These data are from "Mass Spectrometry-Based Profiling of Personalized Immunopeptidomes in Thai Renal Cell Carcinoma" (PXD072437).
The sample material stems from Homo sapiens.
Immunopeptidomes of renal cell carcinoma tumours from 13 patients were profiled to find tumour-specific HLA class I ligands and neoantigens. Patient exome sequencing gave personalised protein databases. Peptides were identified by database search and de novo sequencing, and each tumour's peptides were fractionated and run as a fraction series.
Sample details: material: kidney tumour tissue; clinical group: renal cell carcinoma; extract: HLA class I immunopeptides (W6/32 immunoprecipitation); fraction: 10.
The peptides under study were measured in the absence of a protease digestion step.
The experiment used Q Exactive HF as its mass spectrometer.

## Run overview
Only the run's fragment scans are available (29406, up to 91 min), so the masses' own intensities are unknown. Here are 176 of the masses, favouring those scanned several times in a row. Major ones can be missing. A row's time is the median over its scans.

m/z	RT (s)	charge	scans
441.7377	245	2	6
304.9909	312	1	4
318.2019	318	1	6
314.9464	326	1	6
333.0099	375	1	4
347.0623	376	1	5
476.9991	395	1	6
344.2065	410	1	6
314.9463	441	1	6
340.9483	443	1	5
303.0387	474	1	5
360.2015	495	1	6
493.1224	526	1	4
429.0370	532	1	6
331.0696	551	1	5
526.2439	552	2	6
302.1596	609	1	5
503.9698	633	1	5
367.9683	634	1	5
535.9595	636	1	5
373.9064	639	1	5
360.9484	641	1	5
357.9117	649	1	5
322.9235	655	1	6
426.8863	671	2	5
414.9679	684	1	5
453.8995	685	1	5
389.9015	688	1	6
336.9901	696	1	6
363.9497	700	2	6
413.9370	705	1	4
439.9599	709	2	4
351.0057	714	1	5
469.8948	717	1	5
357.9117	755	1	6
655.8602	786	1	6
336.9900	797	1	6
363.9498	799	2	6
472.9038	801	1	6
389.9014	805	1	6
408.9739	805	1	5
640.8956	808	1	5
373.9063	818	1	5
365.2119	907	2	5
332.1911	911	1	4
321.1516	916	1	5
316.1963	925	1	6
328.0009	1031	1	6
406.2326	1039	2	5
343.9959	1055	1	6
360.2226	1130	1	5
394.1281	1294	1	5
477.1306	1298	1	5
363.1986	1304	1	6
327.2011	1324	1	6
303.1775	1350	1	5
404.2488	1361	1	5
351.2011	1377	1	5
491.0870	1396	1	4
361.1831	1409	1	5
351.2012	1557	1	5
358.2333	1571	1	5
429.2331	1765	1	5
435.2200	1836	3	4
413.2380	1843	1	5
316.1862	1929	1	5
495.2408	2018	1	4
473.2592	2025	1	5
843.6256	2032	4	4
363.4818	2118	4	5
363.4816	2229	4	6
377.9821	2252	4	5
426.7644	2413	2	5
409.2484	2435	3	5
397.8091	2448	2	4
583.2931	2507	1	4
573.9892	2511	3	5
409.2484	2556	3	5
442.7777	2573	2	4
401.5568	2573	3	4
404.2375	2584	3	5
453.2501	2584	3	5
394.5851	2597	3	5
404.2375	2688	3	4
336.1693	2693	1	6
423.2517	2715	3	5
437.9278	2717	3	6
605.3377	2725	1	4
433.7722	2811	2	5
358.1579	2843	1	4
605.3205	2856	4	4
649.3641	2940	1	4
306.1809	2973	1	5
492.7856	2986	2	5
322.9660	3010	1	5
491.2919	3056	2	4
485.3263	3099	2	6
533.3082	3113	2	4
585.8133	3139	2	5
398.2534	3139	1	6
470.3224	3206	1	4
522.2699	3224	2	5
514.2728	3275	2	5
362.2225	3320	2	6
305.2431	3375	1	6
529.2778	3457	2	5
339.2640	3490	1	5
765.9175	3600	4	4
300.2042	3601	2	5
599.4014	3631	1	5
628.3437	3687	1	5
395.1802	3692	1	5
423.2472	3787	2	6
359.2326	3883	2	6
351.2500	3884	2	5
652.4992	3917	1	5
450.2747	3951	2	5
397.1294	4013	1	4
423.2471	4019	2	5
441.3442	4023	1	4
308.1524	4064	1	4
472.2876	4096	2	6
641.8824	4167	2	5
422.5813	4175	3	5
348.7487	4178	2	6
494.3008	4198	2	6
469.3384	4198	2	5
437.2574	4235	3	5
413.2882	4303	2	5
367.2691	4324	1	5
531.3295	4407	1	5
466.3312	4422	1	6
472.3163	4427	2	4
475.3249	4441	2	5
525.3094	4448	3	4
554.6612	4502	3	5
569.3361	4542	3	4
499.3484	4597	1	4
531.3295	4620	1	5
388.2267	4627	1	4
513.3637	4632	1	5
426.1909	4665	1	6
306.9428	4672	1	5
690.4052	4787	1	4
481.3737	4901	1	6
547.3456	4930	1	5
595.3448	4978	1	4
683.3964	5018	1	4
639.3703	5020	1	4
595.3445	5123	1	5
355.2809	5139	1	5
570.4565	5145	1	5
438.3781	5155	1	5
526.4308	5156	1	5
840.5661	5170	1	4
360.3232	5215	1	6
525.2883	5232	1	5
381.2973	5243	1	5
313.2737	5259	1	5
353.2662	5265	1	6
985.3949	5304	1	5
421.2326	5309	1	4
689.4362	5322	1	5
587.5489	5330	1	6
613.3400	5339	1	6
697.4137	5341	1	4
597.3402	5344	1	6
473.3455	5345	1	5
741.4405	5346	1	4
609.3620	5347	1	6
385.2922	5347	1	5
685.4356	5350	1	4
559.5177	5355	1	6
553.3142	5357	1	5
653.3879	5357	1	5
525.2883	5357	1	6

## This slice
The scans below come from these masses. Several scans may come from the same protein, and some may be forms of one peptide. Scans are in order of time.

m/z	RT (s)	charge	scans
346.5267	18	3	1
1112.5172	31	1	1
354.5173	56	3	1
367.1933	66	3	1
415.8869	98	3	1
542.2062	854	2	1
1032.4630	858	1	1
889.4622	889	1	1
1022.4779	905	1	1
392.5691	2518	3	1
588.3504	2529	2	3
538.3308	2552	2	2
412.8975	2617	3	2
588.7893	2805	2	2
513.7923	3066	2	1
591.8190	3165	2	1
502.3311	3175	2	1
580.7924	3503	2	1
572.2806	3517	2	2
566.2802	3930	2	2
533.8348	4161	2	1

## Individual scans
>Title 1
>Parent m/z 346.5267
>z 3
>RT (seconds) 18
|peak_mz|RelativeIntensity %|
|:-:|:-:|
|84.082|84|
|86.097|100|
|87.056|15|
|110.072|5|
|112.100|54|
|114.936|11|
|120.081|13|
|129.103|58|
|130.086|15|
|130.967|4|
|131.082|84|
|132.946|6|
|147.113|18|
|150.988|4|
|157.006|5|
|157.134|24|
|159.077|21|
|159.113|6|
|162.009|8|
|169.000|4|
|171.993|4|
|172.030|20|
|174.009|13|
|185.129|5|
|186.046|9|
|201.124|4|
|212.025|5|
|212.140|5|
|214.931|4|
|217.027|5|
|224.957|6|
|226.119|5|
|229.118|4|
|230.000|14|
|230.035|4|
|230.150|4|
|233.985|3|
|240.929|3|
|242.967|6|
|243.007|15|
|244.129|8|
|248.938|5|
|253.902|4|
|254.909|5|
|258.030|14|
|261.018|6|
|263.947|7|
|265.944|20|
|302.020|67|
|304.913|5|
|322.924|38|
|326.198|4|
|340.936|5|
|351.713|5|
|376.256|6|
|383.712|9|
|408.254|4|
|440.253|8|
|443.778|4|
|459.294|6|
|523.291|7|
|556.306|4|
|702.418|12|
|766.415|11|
Assignment: SAIDKM[Oxidation]TKK [high]
What each peak is: 84.082 is imm(K-NH3), 86.097 is imm(L/I), 129.103 is y1-H2O, 130.086 is y1-NH3, 131.082 is a2, 147.113 is y1, 159.077 is b2, 326.198 is y5^2, 351.713 is y6-CH4SO^2, 376.256 is y3, 383.712 is y6^2, 408.254 is y7-CH4SO^2, 440.253 is y7^2, 459.294 is y4-CH4SO, 523.291 is y4, 702.418 is y6-CH4SO, 766.415 is y6

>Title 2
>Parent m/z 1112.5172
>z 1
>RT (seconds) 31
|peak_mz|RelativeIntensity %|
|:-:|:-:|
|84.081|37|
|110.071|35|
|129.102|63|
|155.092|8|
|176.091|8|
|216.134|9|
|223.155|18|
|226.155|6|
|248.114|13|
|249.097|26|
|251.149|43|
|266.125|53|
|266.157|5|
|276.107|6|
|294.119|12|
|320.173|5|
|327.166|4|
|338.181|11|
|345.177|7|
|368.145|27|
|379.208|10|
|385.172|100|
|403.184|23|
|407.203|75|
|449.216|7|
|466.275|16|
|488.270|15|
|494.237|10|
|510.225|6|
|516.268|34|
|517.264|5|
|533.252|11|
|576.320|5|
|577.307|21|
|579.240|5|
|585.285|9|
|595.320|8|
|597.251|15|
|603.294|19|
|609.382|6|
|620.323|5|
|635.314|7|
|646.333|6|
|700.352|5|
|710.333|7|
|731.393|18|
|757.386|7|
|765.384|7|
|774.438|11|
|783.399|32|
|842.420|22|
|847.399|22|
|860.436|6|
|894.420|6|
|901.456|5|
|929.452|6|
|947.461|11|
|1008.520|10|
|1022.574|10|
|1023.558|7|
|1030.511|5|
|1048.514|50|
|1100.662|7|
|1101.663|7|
Assignment: HQHLSKESM[Oxidation] [high]
What each peak is: 84.081 is imm(K-NH3), 110.071 is imm(H), 266.125 is b2, 320.173 is internal HLS-H2O, 327.166 is internal SKE-H2O, 338.181 is internal HLS, 345.177 is internal SKE, 379.208 is internal QHL, 403.184 is b3, 466.275 is internal HLSK, 488.270 is a4, 510.225 is y4, 516.268 is b4, 579.240 is y5-H2O, 585.285 is b5-H2O, 597.251 is y5, 603.294 is b5, 710.333 is y6, 731.393 is b6, 783.399 is y7-CH4SO, 842.420 is b7-H2O, 847.399 is y7, 860.436 is b7, 929.452 is b8-H2O, 947.461 is b8, 1048.514 is precursor-CH4SO

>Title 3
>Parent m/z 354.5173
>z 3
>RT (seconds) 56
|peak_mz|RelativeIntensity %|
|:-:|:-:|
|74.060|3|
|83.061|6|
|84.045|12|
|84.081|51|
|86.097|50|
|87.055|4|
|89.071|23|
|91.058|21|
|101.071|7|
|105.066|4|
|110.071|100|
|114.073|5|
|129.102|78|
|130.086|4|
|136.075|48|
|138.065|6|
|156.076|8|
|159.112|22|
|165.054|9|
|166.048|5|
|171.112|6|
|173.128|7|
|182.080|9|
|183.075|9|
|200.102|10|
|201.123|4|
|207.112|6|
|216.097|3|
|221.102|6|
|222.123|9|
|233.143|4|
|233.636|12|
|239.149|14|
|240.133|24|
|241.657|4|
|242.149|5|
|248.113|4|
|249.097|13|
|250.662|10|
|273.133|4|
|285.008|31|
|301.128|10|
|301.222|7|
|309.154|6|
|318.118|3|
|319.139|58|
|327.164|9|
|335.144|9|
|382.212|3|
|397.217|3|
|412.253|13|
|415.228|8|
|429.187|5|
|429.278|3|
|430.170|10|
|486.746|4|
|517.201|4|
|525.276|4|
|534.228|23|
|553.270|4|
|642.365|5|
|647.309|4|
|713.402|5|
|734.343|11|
Assignment: AQKSISQHY [high]
What each peak is: 84.045 is imm(Q-NH3), 84.081 is imm(K-NH3), 86.097 is imm(L/I), 101.071 is imm(Q), 110.071 is imm(H), 136.075 is imm(Y), 173.128 is internal SI-CO, 182.080 is y1, 183.075 is b2-NH3, 200.102 is b2, 201.123 is internal SI, 216.097 is internal SQ, 301.128 is y2-H2O, 319.139 is y2, 397.217 is b4-H2O, 415.228 is b4, 429.187 is y3-H2O, 430.170 is y3-NH3, 486.746 is y8-H2O^2, 517.201 is y4-NH3, 534.228 is y4, 647.309 is y5, 734.343 is y6

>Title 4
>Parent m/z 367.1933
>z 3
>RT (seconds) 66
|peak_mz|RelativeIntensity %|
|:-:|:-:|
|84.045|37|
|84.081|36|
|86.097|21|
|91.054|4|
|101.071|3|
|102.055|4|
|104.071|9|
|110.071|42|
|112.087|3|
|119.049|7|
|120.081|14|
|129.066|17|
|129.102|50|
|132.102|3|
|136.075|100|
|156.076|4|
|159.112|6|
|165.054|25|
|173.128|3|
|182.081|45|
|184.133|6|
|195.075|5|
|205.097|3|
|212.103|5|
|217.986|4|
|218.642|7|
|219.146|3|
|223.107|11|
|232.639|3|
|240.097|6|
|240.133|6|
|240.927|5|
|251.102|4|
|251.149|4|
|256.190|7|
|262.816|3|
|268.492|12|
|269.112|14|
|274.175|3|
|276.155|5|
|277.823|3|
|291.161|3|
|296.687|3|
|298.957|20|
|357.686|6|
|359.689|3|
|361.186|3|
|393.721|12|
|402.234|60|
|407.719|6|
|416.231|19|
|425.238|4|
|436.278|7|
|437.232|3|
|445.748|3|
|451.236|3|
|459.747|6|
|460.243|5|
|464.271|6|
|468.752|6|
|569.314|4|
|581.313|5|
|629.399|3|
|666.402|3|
Assignment: [Gln->pyro-Glu]-QQKGRLHSY [fairly high]
What each peak is: 84.045 is a1, 84.081 is imm(K-NH3), 86.097 is imm(L/I), 101.071 is imm(Q), 110.071 is imm(H), 112.087 is imm(R-NH3), 136.075 is imm(Y), 182.081 is y1, 212.103 is a2, 240.097 is b2, 251.102 is y2-H2O, 251.149 is internal LH, 269.112 is y2, 291.161 is b5^2, 357.686 is y6-H2O^2, 361.186 is precursor-H2O^3, 407.719 is b7-NH3^2, 416.231 is b7^2, 451.236 is b8-NH3^2, 459.747 is b8^2, 464.271 is internal GRLH, 581.313 is b5

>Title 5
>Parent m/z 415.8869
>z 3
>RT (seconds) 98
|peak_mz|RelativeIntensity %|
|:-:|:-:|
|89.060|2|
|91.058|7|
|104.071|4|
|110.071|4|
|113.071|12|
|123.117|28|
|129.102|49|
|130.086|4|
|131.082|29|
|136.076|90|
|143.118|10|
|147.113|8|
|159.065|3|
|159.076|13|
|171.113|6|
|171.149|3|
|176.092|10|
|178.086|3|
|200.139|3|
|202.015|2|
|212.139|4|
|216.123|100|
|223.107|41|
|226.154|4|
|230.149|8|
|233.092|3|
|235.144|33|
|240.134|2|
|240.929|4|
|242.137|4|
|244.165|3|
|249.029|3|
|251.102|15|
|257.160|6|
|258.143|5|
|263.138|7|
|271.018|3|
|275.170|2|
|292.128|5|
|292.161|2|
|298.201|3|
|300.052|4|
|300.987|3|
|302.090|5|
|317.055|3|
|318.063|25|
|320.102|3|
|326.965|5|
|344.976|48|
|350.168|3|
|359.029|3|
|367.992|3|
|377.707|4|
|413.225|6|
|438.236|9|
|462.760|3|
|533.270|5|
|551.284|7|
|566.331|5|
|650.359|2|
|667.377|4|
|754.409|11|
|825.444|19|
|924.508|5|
Assignment: ASYVASTKYQK [high]
What each peak is: 129.102 is y1-H2O, 130.086 is y1-NH3, 131.082 is a2, 136.076 is imm(Y), 147.113 is y1, 159.076 is b2, 257.160 is y2-H2O, 258.143 is y2-NH3, 275.170 is y2, 350.168 is internal SYV, 377.707 is y6^2, 413.225 is y7^2, 438.236 is y3, 462.760 is y8^2, 566.331 is y4, 650.359 is y5-NH3, 667.377 is y5, 754.409 is y6, 825.444 is y7, 924.508 is y8

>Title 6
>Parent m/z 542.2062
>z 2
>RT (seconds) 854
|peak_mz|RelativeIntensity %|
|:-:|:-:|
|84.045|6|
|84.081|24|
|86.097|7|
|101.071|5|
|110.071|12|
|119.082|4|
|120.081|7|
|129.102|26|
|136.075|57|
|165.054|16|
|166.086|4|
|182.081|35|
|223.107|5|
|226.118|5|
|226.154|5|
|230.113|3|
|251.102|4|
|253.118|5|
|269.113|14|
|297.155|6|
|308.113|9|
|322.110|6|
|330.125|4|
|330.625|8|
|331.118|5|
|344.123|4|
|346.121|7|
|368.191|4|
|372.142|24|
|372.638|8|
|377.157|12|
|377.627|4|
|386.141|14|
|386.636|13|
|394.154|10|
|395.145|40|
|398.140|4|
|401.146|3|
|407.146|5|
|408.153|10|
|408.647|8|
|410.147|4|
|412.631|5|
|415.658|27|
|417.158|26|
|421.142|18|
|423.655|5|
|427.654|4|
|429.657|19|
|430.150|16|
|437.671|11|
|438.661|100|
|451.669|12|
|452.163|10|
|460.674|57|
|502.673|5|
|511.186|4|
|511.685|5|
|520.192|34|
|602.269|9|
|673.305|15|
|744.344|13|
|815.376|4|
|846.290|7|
Assignment: no confident match

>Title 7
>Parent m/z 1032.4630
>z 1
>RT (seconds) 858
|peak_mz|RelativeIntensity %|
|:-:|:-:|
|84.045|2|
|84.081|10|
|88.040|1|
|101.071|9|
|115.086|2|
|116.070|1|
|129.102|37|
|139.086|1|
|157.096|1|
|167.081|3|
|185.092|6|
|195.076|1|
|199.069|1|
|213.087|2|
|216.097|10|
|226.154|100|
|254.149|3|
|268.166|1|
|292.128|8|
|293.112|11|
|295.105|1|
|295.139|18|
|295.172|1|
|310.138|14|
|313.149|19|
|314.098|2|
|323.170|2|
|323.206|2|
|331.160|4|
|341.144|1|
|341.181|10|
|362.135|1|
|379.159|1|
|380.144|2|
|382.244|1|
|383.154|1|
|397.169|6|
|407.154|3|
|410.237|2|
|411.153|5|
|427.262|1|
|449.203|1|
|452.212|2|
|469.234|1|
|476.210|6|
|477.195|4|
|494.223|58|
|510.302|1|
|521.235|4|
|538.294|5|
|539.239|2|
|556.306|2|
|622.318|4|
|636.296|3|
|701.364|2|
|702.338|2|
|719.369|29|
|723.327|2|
Assignment: [Gln->pyro-Glu]-QSDPKPSQY [high]
What each peak is: 84.045 is a1, 84.081 is imm(K-NH3), 88.040 is imm(D), 101.071 is imm(Q), 199.069 is b2, 292.128 is y2-H2O, 295.139 is internal PSQ-H2O, 310.138 is y2, 313.149 is internal PSQ, 314.098 is b3, 323.206 is internal PKP, 341.181 is internal DPK, 379.159 is y3-H2O, 383.154 is a4, 397.169 is y3, 410.237 is internal PKPS, 411.153 is b4, 476.210 is y4-H2O, 477.195 is y4-NH3, 494.223 is y4, 521.235 is b5-H2O, 538.294 is internal PKPSQ, 539.239 is b5, 622.318 is y5, 636.296 is b6, 701.364 is y6-H2O, 702.338 is y6-NH3, 719.369 is y6, 723.327 is b7

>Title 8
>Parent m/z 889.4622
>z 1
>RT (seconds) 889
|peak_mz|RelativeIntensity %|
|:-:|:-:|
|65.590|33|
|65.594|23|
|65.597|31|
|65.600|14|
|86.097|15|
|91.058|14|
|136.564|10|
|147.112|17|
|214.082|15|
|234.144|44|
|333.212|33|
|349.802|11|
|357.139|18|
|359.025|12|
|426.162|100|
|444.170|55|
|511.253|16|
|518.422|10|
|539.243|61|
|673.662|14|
Assignment: [Gln->pyro-Glu]-QTSGSLVSK [high]
What each peak is: 86.097 is imm(L/I), 147.112 is y1, 234.144 is y2, 333.212 is y3, 357.139 is b4, 426.162 is b5-H2O, 444.170 is b5, 539.243 is b6-H2O

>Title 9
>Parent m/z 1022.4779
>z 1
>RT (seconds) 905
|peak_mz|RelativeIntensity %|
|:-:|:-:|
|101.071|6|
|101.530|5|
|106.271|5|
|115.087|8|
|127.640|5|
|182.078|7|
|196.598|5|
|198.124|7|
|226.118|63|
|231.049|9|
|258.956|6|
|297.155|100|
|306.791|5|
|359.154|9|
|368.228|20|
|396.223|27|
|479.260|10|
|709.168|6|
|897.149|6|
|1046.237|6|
Assignment: PQAVTEQSY [fairly high]
What each peak is: 101.071 is imm(Q), 182.078 is y1, 198.124 is a2, 226.118 is b2, 297.155 is b3, 359.154 is internal TEQ, 368.228 is a4, 396.223 is b4, 479.260 is b5-H2O

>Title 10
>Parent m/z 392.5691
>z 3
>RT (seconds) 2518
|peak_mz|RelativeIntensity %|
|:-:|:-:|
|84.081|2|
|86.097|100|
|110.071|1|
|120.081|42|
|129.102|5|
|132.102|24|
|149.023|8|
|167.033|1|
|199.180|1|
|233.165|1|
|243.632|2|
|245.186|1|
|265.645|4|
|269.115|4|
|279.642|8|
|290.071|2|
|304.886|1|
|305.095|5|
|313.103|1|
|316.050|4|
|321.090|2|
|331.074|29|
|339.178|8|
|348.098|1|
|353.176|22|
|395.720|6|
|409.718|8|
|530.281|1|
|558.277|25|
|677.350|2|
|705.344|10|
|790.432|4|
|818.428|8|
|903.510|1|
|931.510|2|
Assignment: TRYHFLILL [high]
What each peak is: 86.097 is imm(L/I), 110.071 is imm(H), 120.081 is imm(F), 132.102 is y1, 245.186 is y2, 279.642 is b4^2, 353.176 is b5^2, 409.718 is b6^2, 530.281 is a4, 558.277 is b4, 677.350 is a5, 705.344 is b5, 790.432 is a6, 818.428 is b6, 931.510 is b7

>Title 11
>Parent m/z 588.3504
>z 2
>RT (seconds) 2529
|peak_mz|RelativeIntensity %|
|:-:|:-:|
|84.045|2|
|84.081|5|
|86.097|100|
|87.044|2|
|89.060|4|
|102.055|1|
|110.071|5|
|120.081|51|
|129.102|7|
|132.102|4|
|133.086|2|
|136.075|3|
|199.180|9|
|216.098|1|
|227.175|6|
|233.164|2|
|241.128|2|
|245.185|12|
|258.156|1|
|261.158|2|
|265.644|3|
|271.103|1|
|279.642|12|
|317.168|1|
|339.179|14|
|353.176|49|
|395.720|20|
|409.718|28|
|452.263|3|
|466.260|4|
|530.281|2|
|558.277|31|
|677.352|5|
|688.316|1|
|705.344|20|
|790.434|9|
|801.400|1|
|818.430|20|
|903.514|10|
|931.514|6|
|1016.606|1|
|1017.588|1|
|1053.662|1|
Same neutral mass as scan 10, at another charge and at about the same time. The peaks in common include scan 10's b4^2, b5, b5^2, b6, b6^2, b7, y1 and y2.
Assignment: TRYHFLILL [high]
What each peak is: 86.097 is imm(L/I), 110.071 is imm(H), 120.081 is imm(F), 132.102 is y1, 136.075 is imm(Y), 227.175 is y2-H2O, 233.164 is internal FL-CO, 241.128 is b2-NH3, 245.185 is y2, 258.156 is b2, 261.158 is internal FL, 279.642 is b4^2, 353.176 is b5^2, 409.718 is b6^2, 466.260 is b7^2, 530.281 is a4, 558.277 is b4, 677.352 is a5, 688.316 is b5-NH3, 705.344 is b5, 790.434 is a6, 801.400 is b6-NH3, 818.430 is b6, 903.514 is a7, 931.514 is b7

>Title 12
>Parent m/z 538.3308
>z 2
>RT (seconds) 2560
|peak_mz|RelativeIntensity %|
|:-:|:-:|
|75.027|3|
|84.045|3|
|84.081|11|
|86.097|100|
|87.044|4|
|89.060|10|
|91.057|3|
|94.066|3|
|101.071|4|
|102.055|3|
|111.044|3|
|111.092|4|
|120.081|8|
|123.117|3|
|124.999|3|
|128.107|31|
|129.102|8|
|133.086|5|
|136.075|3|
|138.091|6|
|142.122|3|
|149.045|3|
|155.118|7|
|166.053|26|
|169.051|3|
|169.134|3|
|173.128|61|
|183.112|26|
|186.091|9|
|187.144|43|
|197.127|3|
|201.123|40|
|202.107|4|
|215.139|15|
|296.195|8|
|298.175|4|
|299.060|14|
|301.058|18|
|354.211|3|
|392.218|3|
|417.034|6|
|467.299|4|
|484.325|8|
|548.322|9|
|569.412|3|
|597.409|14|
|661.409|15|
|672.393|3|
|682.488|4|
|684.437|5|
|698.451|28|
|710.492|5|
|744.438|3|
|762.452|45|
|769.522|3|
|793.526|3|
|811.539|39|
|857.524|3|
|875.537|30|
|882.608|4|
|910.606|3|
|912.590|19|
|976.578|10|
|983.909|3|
Assignment: VTLTIRLLM[Oxidation] [high]
What each peak is: 86.097 is imm(L/I), 102.055 is y1-CH4SO, 166.053 is y1, 173.128 is a2, 183.112 is b2-H2O, 201.123 is b2, 215.139 is y2-CH4SO, 296.195 is b3-H2O, 392.218 is y3, 484.325 is y4-CH4SO, 548.322 is y4, 597.409 is y5-CH4SO, 661.409 is y5, 684.437 is b6, 698.451 is y6-CH4SO, 744.438 is y6-H2O, 762.452 is y6, 811.539 is y7-CH4SO, 857.524 is y7-H2O, 875.537 is y7, 882.608 is a8, 910.606 is b8, 912.590 is y8-CH4SO, 976.578 is y8

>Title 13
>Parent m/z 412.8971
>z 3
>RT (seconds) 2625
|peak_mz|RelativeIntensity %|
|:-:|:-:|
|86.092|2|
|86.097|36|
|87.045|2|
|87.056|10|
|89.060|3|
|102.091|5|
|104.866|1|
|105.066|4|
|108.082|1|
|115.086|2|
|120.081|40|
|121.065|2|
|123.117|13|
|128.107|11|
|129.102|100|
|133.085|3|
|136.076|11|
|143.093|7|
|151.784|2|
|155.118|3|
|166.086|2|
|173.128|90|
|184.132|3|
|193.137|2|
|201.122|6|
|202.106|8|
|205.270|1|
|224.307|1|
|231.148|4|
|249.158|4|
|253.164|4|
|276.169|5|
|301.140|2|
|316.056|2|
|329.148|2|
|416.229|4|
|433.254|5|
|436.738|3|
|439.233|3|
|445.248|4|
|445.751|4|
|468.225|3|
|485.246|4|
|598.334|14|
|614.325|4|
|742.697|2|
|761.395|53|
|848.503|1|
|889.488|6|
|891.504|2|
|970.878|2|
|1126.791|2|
Assignment: SIFKYLRYF [high]
What each peak is: 86.097 is imm(L/I), 120.081 is imm(F), 136.076 is imm(Y), 166.086 is y1, 173.128 is a2, 201.122 is b2, 276.169 is internal FK, 329.148 is y2, 433.254 is internal YLR, 436.738 is y6-NH3^2, 439.233 is internal FKY, 445.248 is y6^2, 445.751 is y6^2 13C, 468.225 is y3-NH3, 485.246 is y3, 598.334 is y4, 761.395 is y5, 889.488 is y6, 891.504 is b7-NH3

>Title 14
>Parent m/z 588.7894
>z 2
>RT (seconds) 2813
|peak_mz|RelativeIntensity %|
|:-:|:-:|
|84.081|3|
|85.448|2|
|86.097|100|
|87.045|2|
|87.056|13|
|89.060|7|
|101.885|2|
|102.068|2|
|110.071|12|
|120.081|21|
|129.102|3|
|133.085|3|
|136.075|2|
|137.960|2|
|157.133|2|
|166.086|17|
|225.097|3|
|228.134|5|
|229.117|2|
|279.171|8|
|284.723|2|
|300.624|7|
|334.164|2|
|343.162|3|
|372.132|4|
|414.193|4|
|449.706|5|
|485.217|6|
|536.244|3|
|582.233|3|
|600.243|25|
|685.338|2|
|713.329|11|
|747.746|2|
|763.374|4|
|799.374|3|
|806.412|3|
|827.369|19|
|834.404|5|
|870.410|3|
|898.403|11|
Assignment: HSM[Oxidation]LDINALF [high]
What each peak is: 86.097 is imm(L/I), 87.056 is imm(N), 110.071 is imm(H), 120.081 is imm(F), 166.086 is y1, 225.097 is b2, 228.134 is internal IN, 229.117 is internal LD, 279.171 is y2, 300.624 is b5^2, 343.162 is internal DIN, 372.132 is b3, 414.193 is b7^2, 449.706 is b8^2, 485.217 is b4, 536.244 is b5-CH4SO, 582.233 is b5-H2O, 600.243 is b5, 713.329 is b6, 763.374 is b7-CH4SO, 799.374 is a7, 827.369 is b7, 834.404 is b8-CH4SO, 870.410 is a8, 898.403 is b8

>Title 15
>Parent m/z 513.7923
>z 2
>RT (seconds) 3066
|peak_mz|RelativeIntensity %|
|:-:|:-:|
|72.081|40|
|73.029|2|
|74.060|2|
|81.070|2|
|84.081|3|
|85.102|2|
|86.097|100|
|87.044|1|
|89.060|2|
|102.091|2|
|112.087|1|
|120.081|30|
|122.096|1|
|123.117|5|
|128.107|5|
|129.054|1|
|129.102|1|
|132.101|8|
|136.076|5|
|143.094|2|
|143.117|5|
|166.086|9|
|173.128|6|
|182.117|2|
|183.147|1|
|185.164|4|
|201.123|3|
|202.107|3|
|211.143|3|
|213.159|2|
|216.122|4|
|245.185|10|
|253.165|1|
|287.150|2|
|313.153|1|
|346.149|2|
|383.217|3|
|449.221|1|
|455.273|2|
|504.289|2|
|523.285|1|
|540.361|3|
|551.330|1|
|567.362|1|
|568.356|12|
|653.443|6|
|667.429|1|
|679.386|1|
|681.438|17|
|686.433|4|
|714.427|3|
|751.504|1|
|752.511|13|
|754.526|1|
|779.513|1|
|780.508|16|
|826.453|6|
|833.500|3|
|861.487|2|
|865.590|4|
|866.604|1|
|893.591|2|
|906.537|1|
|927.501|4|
Assignment: VTFRPLFF [high]
What each peak is: 72.081 is imm(V), 74.060 is imm(T), 86.097 is imm(L/I), 112.087 is imm(R-NH3), 120.081 is imm(F), 166.086 is y1, 173.128 is a2, 183.147 is internal PL-CO, 201.123 is b2, 211.143 is internal PL, 313.153 is y2, 504.289 is b4, 523.285 is y4, 679.386 is y5, 686.433 is a6, 714.427 is b6, 826.453 is y6, 833.500 is a7, 861.487 is b7, 927.501 is y7

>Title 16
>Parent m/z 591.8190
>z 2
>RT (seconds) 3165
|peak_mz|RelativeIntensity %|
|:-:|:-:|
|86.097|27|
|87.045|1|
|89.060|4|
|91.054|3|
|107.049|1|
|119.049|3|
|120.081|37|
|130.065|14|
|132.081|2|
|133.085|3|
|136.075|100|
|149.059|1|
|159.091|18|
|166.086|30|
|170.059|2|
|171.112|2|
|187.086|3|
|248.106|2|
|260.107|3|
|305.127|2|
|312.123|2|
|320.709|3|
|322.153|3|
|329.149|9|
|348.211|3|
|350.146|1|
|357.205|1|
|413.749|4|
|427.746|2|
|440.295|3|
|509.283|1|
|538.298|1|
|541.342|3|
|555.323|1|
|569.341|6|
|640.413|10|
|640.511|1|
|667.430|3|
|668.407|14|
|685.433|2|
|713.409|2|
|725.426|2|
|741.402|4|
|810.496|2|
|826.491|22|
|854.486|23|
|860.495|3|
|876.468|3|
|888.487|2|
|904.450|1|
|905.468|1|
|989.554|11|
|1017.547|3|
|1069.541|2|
Assignment: IGLREVWYF [high]
What each peak is: 86.097 is imm(L/I), 120.081 is imm(F), 136.075 is imm(Y), 159.091 is imm(W), 166.086 is y1, 171.112 is b2, 322.153 is internal WY-CO, 329.149 is y2, 350.146 is internal WY, 427.746 is b7^2, 440.295 is b4, 509.283 is b8^2, 541.342 is a5, 569.341 is b5, 640.413 is a6, 668.407 is b6, 826.491 is a7, 854.486 is b7, 989.554 is a8, 1017.547 is b8, 1069.541 is y8

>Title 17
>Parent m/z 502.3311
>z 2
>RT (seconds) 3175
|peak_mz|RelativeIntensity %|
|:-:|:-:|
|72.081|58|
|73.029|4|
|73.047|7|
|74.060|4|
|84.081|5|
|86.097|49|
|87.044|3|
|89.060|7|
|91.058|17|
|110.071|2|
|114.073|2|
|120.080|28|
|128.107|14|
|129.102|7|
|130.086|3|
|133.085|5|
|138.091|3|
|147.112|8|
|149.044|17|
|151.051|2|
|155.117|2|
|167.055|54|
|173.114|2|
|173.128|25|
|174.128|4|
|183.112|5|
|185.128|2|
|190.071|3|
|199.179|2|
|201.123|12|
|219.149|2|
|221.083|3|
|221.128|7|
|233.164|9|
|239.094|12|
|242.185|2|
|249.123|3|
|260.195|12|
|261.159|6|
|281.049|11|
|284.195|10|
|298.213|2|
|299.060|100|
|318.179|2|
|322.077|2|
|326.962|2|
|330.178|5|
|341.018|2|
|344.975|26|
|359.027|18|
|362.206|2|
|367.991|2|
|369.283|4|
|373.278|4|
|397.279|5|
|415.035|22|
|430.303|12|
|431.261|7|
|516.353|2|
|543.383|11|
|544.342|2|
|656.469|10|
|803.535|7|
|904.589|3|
Assignment: VTFLIGLLK [high]
What each peak is: 72.081 is imm(V), 74.060 is imm(T), 84.081 is imm(K-NH3), 86.097 is imm(L/I), 120.080 is imm(F), 129.102 is y1-H2O, 130.086 is y1-NH3, 147.112 is y1, 173.128 is a2, 183.112 is b2-H2O, 201.123 is b2, 242.185 is y2-H2O, 260.195 is y2, 284.195 is internal LIG, 330.178 is b3-H2O, 362.206 is internal TFL, 373.278 is y3, 397.279 is internal LIGL, 430.303 is y4, 431.261 is internal FLIG, 543.383 is y5, 656.469 is y6, 803.535 is y7, 904.589 is y8

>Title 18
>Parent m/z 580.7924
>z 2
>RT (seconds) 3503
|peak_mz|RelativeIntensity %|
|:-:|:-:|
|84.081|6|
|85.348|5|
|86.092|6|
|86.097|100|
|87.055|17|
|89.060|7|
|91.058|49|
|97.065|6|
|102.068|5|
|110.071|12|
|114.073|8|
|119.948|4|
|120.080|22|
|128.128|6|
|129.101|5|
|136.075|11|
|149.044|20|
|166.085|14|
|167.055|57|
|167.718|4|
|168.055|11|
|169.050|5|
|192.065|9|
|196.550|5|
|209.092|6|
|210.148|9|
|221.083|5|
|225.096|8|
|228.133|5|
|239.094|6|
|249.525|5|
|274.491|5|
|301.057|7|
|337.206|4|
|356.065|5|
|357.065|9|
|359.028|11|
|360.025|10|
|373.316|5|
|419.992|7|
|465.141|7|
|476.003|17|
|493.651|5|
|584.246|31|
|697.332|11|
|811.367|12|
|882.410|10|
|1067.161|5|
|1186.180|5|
Against scan 14, this peptide measures about 15.99 Da lighter. Shared peaks include that scan's b2 and y1. Moved by the same mass: scan 14's b5 to 584.246, b6 to 697.332, b7 to 811.367, b8 to 882.410.
Assignment: HSMLDINALF [high]
What each peak is: 86.097 is imm(L/I), 87.055 is imm(N), 110.071 is imm(H), 120.080 is imm(F), 166.085 is y1, 225.096 is b2, 584.246 is b5, 697.332 is b6, 811.367 is b7, 882.410 is b8

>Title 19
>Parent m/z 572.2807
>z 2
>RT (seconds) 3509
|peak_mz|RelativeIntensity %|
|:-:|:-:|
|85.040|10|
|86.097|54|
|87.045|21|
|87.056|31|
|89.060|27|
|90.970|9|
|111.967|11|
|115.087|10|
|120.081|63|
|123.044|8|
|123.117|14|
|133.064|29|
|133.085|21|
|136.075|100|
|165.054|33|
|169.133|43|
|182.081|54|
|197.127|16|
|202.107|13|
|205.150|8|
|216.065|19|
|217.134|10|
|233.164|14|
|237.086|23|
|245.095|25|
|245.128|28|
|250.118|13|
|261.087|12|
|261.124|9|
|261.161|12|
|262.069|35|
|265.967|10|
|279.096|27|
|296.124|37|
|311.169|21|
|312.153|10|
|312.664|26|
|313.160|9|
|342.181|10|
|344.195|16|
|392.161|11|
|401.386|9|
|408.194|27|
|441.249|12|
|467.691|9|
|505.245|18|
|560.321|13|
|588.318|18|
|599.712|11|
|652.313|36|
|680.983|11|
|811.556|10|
Assignment: FLM[Oxidation]PFPVNY [high]
What each peak is: 86.097 is imm(L/I), 87.056 is imm(N), 120.081 is imm(F), 136.075 is imm(Y), 182.081 is y1, 233.164 is a2, 261.161 is b2, 279.096 is y2-NH3, 296.124 is y2, 311.169 is internal PVN, 342.181 is internal PFP, 344.195 is b3-CH4SO, 392.161 is internal M[Oxidation]PF, 408.194 is b3, 441.249 is b4-CH4SO, 505.245 is b4, 588.318 is b5-CH4SO, 652.313 is b5

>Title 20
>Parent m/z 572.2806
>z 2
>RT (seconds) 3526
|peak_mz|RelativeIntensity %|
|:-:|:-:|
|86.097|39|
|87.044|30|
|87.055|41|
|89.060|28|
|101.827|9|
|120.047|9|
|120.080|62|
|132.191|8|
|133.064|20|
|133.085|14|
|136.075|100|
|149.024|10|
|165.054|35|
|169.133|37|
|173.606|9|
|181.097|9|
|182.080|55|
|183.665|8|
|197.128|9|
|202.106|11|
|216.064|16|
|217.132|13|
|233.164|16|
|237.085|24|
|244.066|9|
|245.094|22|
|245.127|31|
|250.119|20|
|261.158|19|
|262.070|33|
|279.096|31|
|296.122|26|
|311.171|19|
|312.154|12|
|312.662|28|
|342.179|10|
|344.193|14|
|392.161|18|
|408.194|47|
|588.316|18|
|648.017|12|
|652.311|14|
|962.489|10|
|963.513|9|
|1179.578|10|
Same precursor as scan 19 and at about the same time. Recurring here: that scan's b2, b3, b5, y1 and y2.
Assignment: FLM[Oxidation]PFPVNY [high]
What each peak is: 86.097 is imm(L/I), 87.055 is imm(N), 120.080 is imm(F), 136.075 is imm(Y), 169.133 is internal PV-CO, 182.080 is y1, 197.128 is internal PV, 217.132 is internal PF-CO, 233.164 is a2, 245.094 is internal M[Oxidation]P, 245.127 is internal PF, 261.158 is b2, 279.096 is y2-NH3, 296.122 is y2, 311.171 is internal PVN, 342.179 is internal PFP, 344.193 is b3-CH4SO, 392.161 is internal M[Oxidation]PF, 408.194 is b3, 588.316 is b5-CH4SO, 652.311 is b5

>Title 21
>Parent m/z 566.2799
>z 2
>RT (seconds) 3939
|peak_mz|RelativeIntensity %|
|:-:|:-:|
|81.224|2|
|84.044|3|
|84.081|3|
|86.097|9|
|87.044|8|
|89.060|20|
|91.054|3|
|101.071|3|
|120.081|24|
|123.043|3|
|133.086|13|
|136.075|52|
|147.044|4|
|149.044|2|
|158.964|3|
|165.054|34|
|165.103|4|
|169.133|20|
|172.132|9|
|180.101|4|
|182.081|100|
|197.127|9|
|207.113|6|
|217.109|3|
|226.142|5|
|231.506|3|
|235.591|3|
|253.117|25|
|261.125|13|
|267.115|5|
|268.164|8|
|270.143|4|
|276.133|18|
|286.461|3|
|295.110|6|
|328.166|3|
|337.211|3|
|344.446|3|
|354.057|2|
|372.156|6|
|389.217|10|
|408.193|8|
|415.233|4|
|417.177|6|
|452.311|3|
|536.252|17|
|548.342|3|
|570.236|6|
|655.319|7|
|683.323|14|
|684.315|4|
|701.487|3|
Assignment: FQIM[Oxidation]FPVAY [fairly high]
What each peak is: 84.044 is imm(Q-NH3), 86.097 is imm(L/I), 101.071 is imm(Q), 120.081 is imm(F), 136.075 is imm(Y), 169.133 is internal PV-CO, 182.081 is y1, 197.127 is internal PV, 253.117 is y2, 261.125 is internal IM[Oxidation], 267.115 is internal M[Oxidation]F-CO, 268.164 is internal PVA, 276.133 is b2, 295.110 is internal M[Oxidation]F, 389.217 is b3, 408.193 is internal IM[Oxidation]F, 415.233 is internal FPVA, 536.252 is b4, 683.323 is b5

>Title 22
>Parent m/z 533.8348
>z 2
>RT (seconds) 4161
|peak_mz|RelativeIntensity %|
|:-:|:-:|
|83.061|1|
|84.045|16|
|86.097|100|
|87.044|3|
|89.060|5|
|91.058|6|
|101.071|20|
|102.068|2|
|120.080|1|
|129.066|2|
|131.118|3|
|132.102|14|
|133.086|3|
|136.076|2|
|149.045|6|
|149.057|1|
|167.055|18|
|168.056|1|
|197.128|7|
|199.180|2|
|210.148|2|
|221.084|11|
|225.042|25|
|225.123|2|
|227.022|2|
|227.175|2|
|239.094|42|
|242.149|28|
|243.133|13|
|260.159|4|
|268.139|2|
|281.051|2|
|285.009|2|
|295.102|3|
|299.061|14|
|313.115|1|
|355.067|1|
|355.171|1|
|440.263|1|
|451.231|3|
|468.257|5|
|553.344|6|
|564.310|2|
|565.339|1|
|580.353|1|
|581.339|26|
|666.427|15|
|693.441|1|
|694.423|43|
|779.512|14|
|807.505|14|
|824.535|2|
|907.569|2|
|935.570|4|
Assignment: [Gln->pyro-Glu]-QRSLLLLQL [high]
What each peak is: 84.045 is a1, 86.097 is imm(L/I), 101.071 is imm(Q), 132.102 is y1, 199.180 is internal LL-CO, 227.175 is internal LL, 242.149 is y2-H2O, 243.133 is y2-NH3, 260.159 is y2, 268.139 is b2, 355.171 is b3, 440.263 is a4, 451.231 is b4-NH3, 468.257 is b4, 553.344 is a5, 564.310 is b5-NH3, 581.339 is b5, 666.427 is a6, 694.423 is b6, 779.512 is a7, 807.505 is b7, 907.569 is a8, 935.570 is b8

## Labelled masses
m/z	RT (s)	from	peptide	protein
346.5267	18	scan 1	SAIDKM[Oxidation]TKK	CTNNA1
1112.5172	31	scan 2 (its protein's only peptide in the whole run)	HQHLSKESM[Oxidation]	CHD4 (rests on one peptide)
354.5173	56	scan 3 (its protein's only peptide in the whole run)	AQKSISQHY	PAF1 (rests on one peptide)
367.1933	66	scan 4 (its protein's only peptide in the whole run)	[Gln->pyro-Glu]-QQKGRLHSY	CIDEB (rests on one peptide)
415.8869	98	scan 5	ASYVASTKYQK	CTNNA1 (or a close relative)
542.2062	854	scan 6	unlabelled	-
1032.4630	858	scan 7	[Gln->pyro-Glu]-QSDPKPSQY	SYTL2
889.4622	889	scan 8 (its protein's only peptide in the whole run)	[Gln->pyro-Glu]-QTSGSLVSK	CDKN2AIP (rests on one peptide)
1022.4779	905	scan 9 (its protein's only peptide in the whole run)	PQAVTEQSY	BCAS3 (rests on one peptide)
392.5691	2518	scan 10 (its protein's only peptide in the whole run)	TRYHFLILL	SSRP1 (rests on one peptide)
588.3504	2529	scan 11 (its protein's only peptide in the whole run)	TRYHFLILL	SSRP1 (rests on one peptide)
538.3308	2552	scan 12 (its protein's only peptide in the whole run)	VTLTIRLLM[Oxidation]	PCBP1 (or a close relative) (rests on one peptide)
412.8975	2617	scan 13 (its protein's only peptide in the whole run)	SIFKYLRYF	TBC1D2B (rests on one peptide)
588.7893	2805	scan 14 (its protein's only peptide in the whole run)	HSM[Oxidation]LDINALF	BLOC1S6 (rests on one peptide)
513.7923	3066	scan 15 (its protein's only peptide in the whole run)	VTFRPLFF	HEATR1 (rests on one peptide)
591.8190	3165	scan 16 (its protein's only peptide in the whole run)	IGLREVWYF	EZR (rests on one peptide)
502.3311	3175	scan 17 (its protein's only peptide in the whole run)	VTFLIGLLK	ITGB8 (rests on one peptide)
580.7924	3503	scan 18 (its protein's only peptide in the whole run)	HSMLDINALF	BLOC1S6 (rests on one peptide)
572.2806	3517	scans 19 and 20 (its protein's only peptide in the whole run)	FLM[Oxidation]PFPVNY	PITRM1 (rests on one peptide)
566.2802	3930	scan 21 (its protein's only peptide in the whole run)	FQIM[Oxidation]FPVAY	ABCG1 (rests on one peptide)
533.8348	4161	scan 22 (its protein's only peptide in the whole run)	[Gln->pyro-Glu]-QRSLLLLQL	IGF2R (rests on one peptide)

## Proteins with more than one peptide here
- Scans 1 and 5: 2 peptides of Catenin alpha-1 (CTNNA1, P35221). These scans cover residues 366-374 and 835-845 of its 906 residues. 1 of the peptides could also come from a close relative.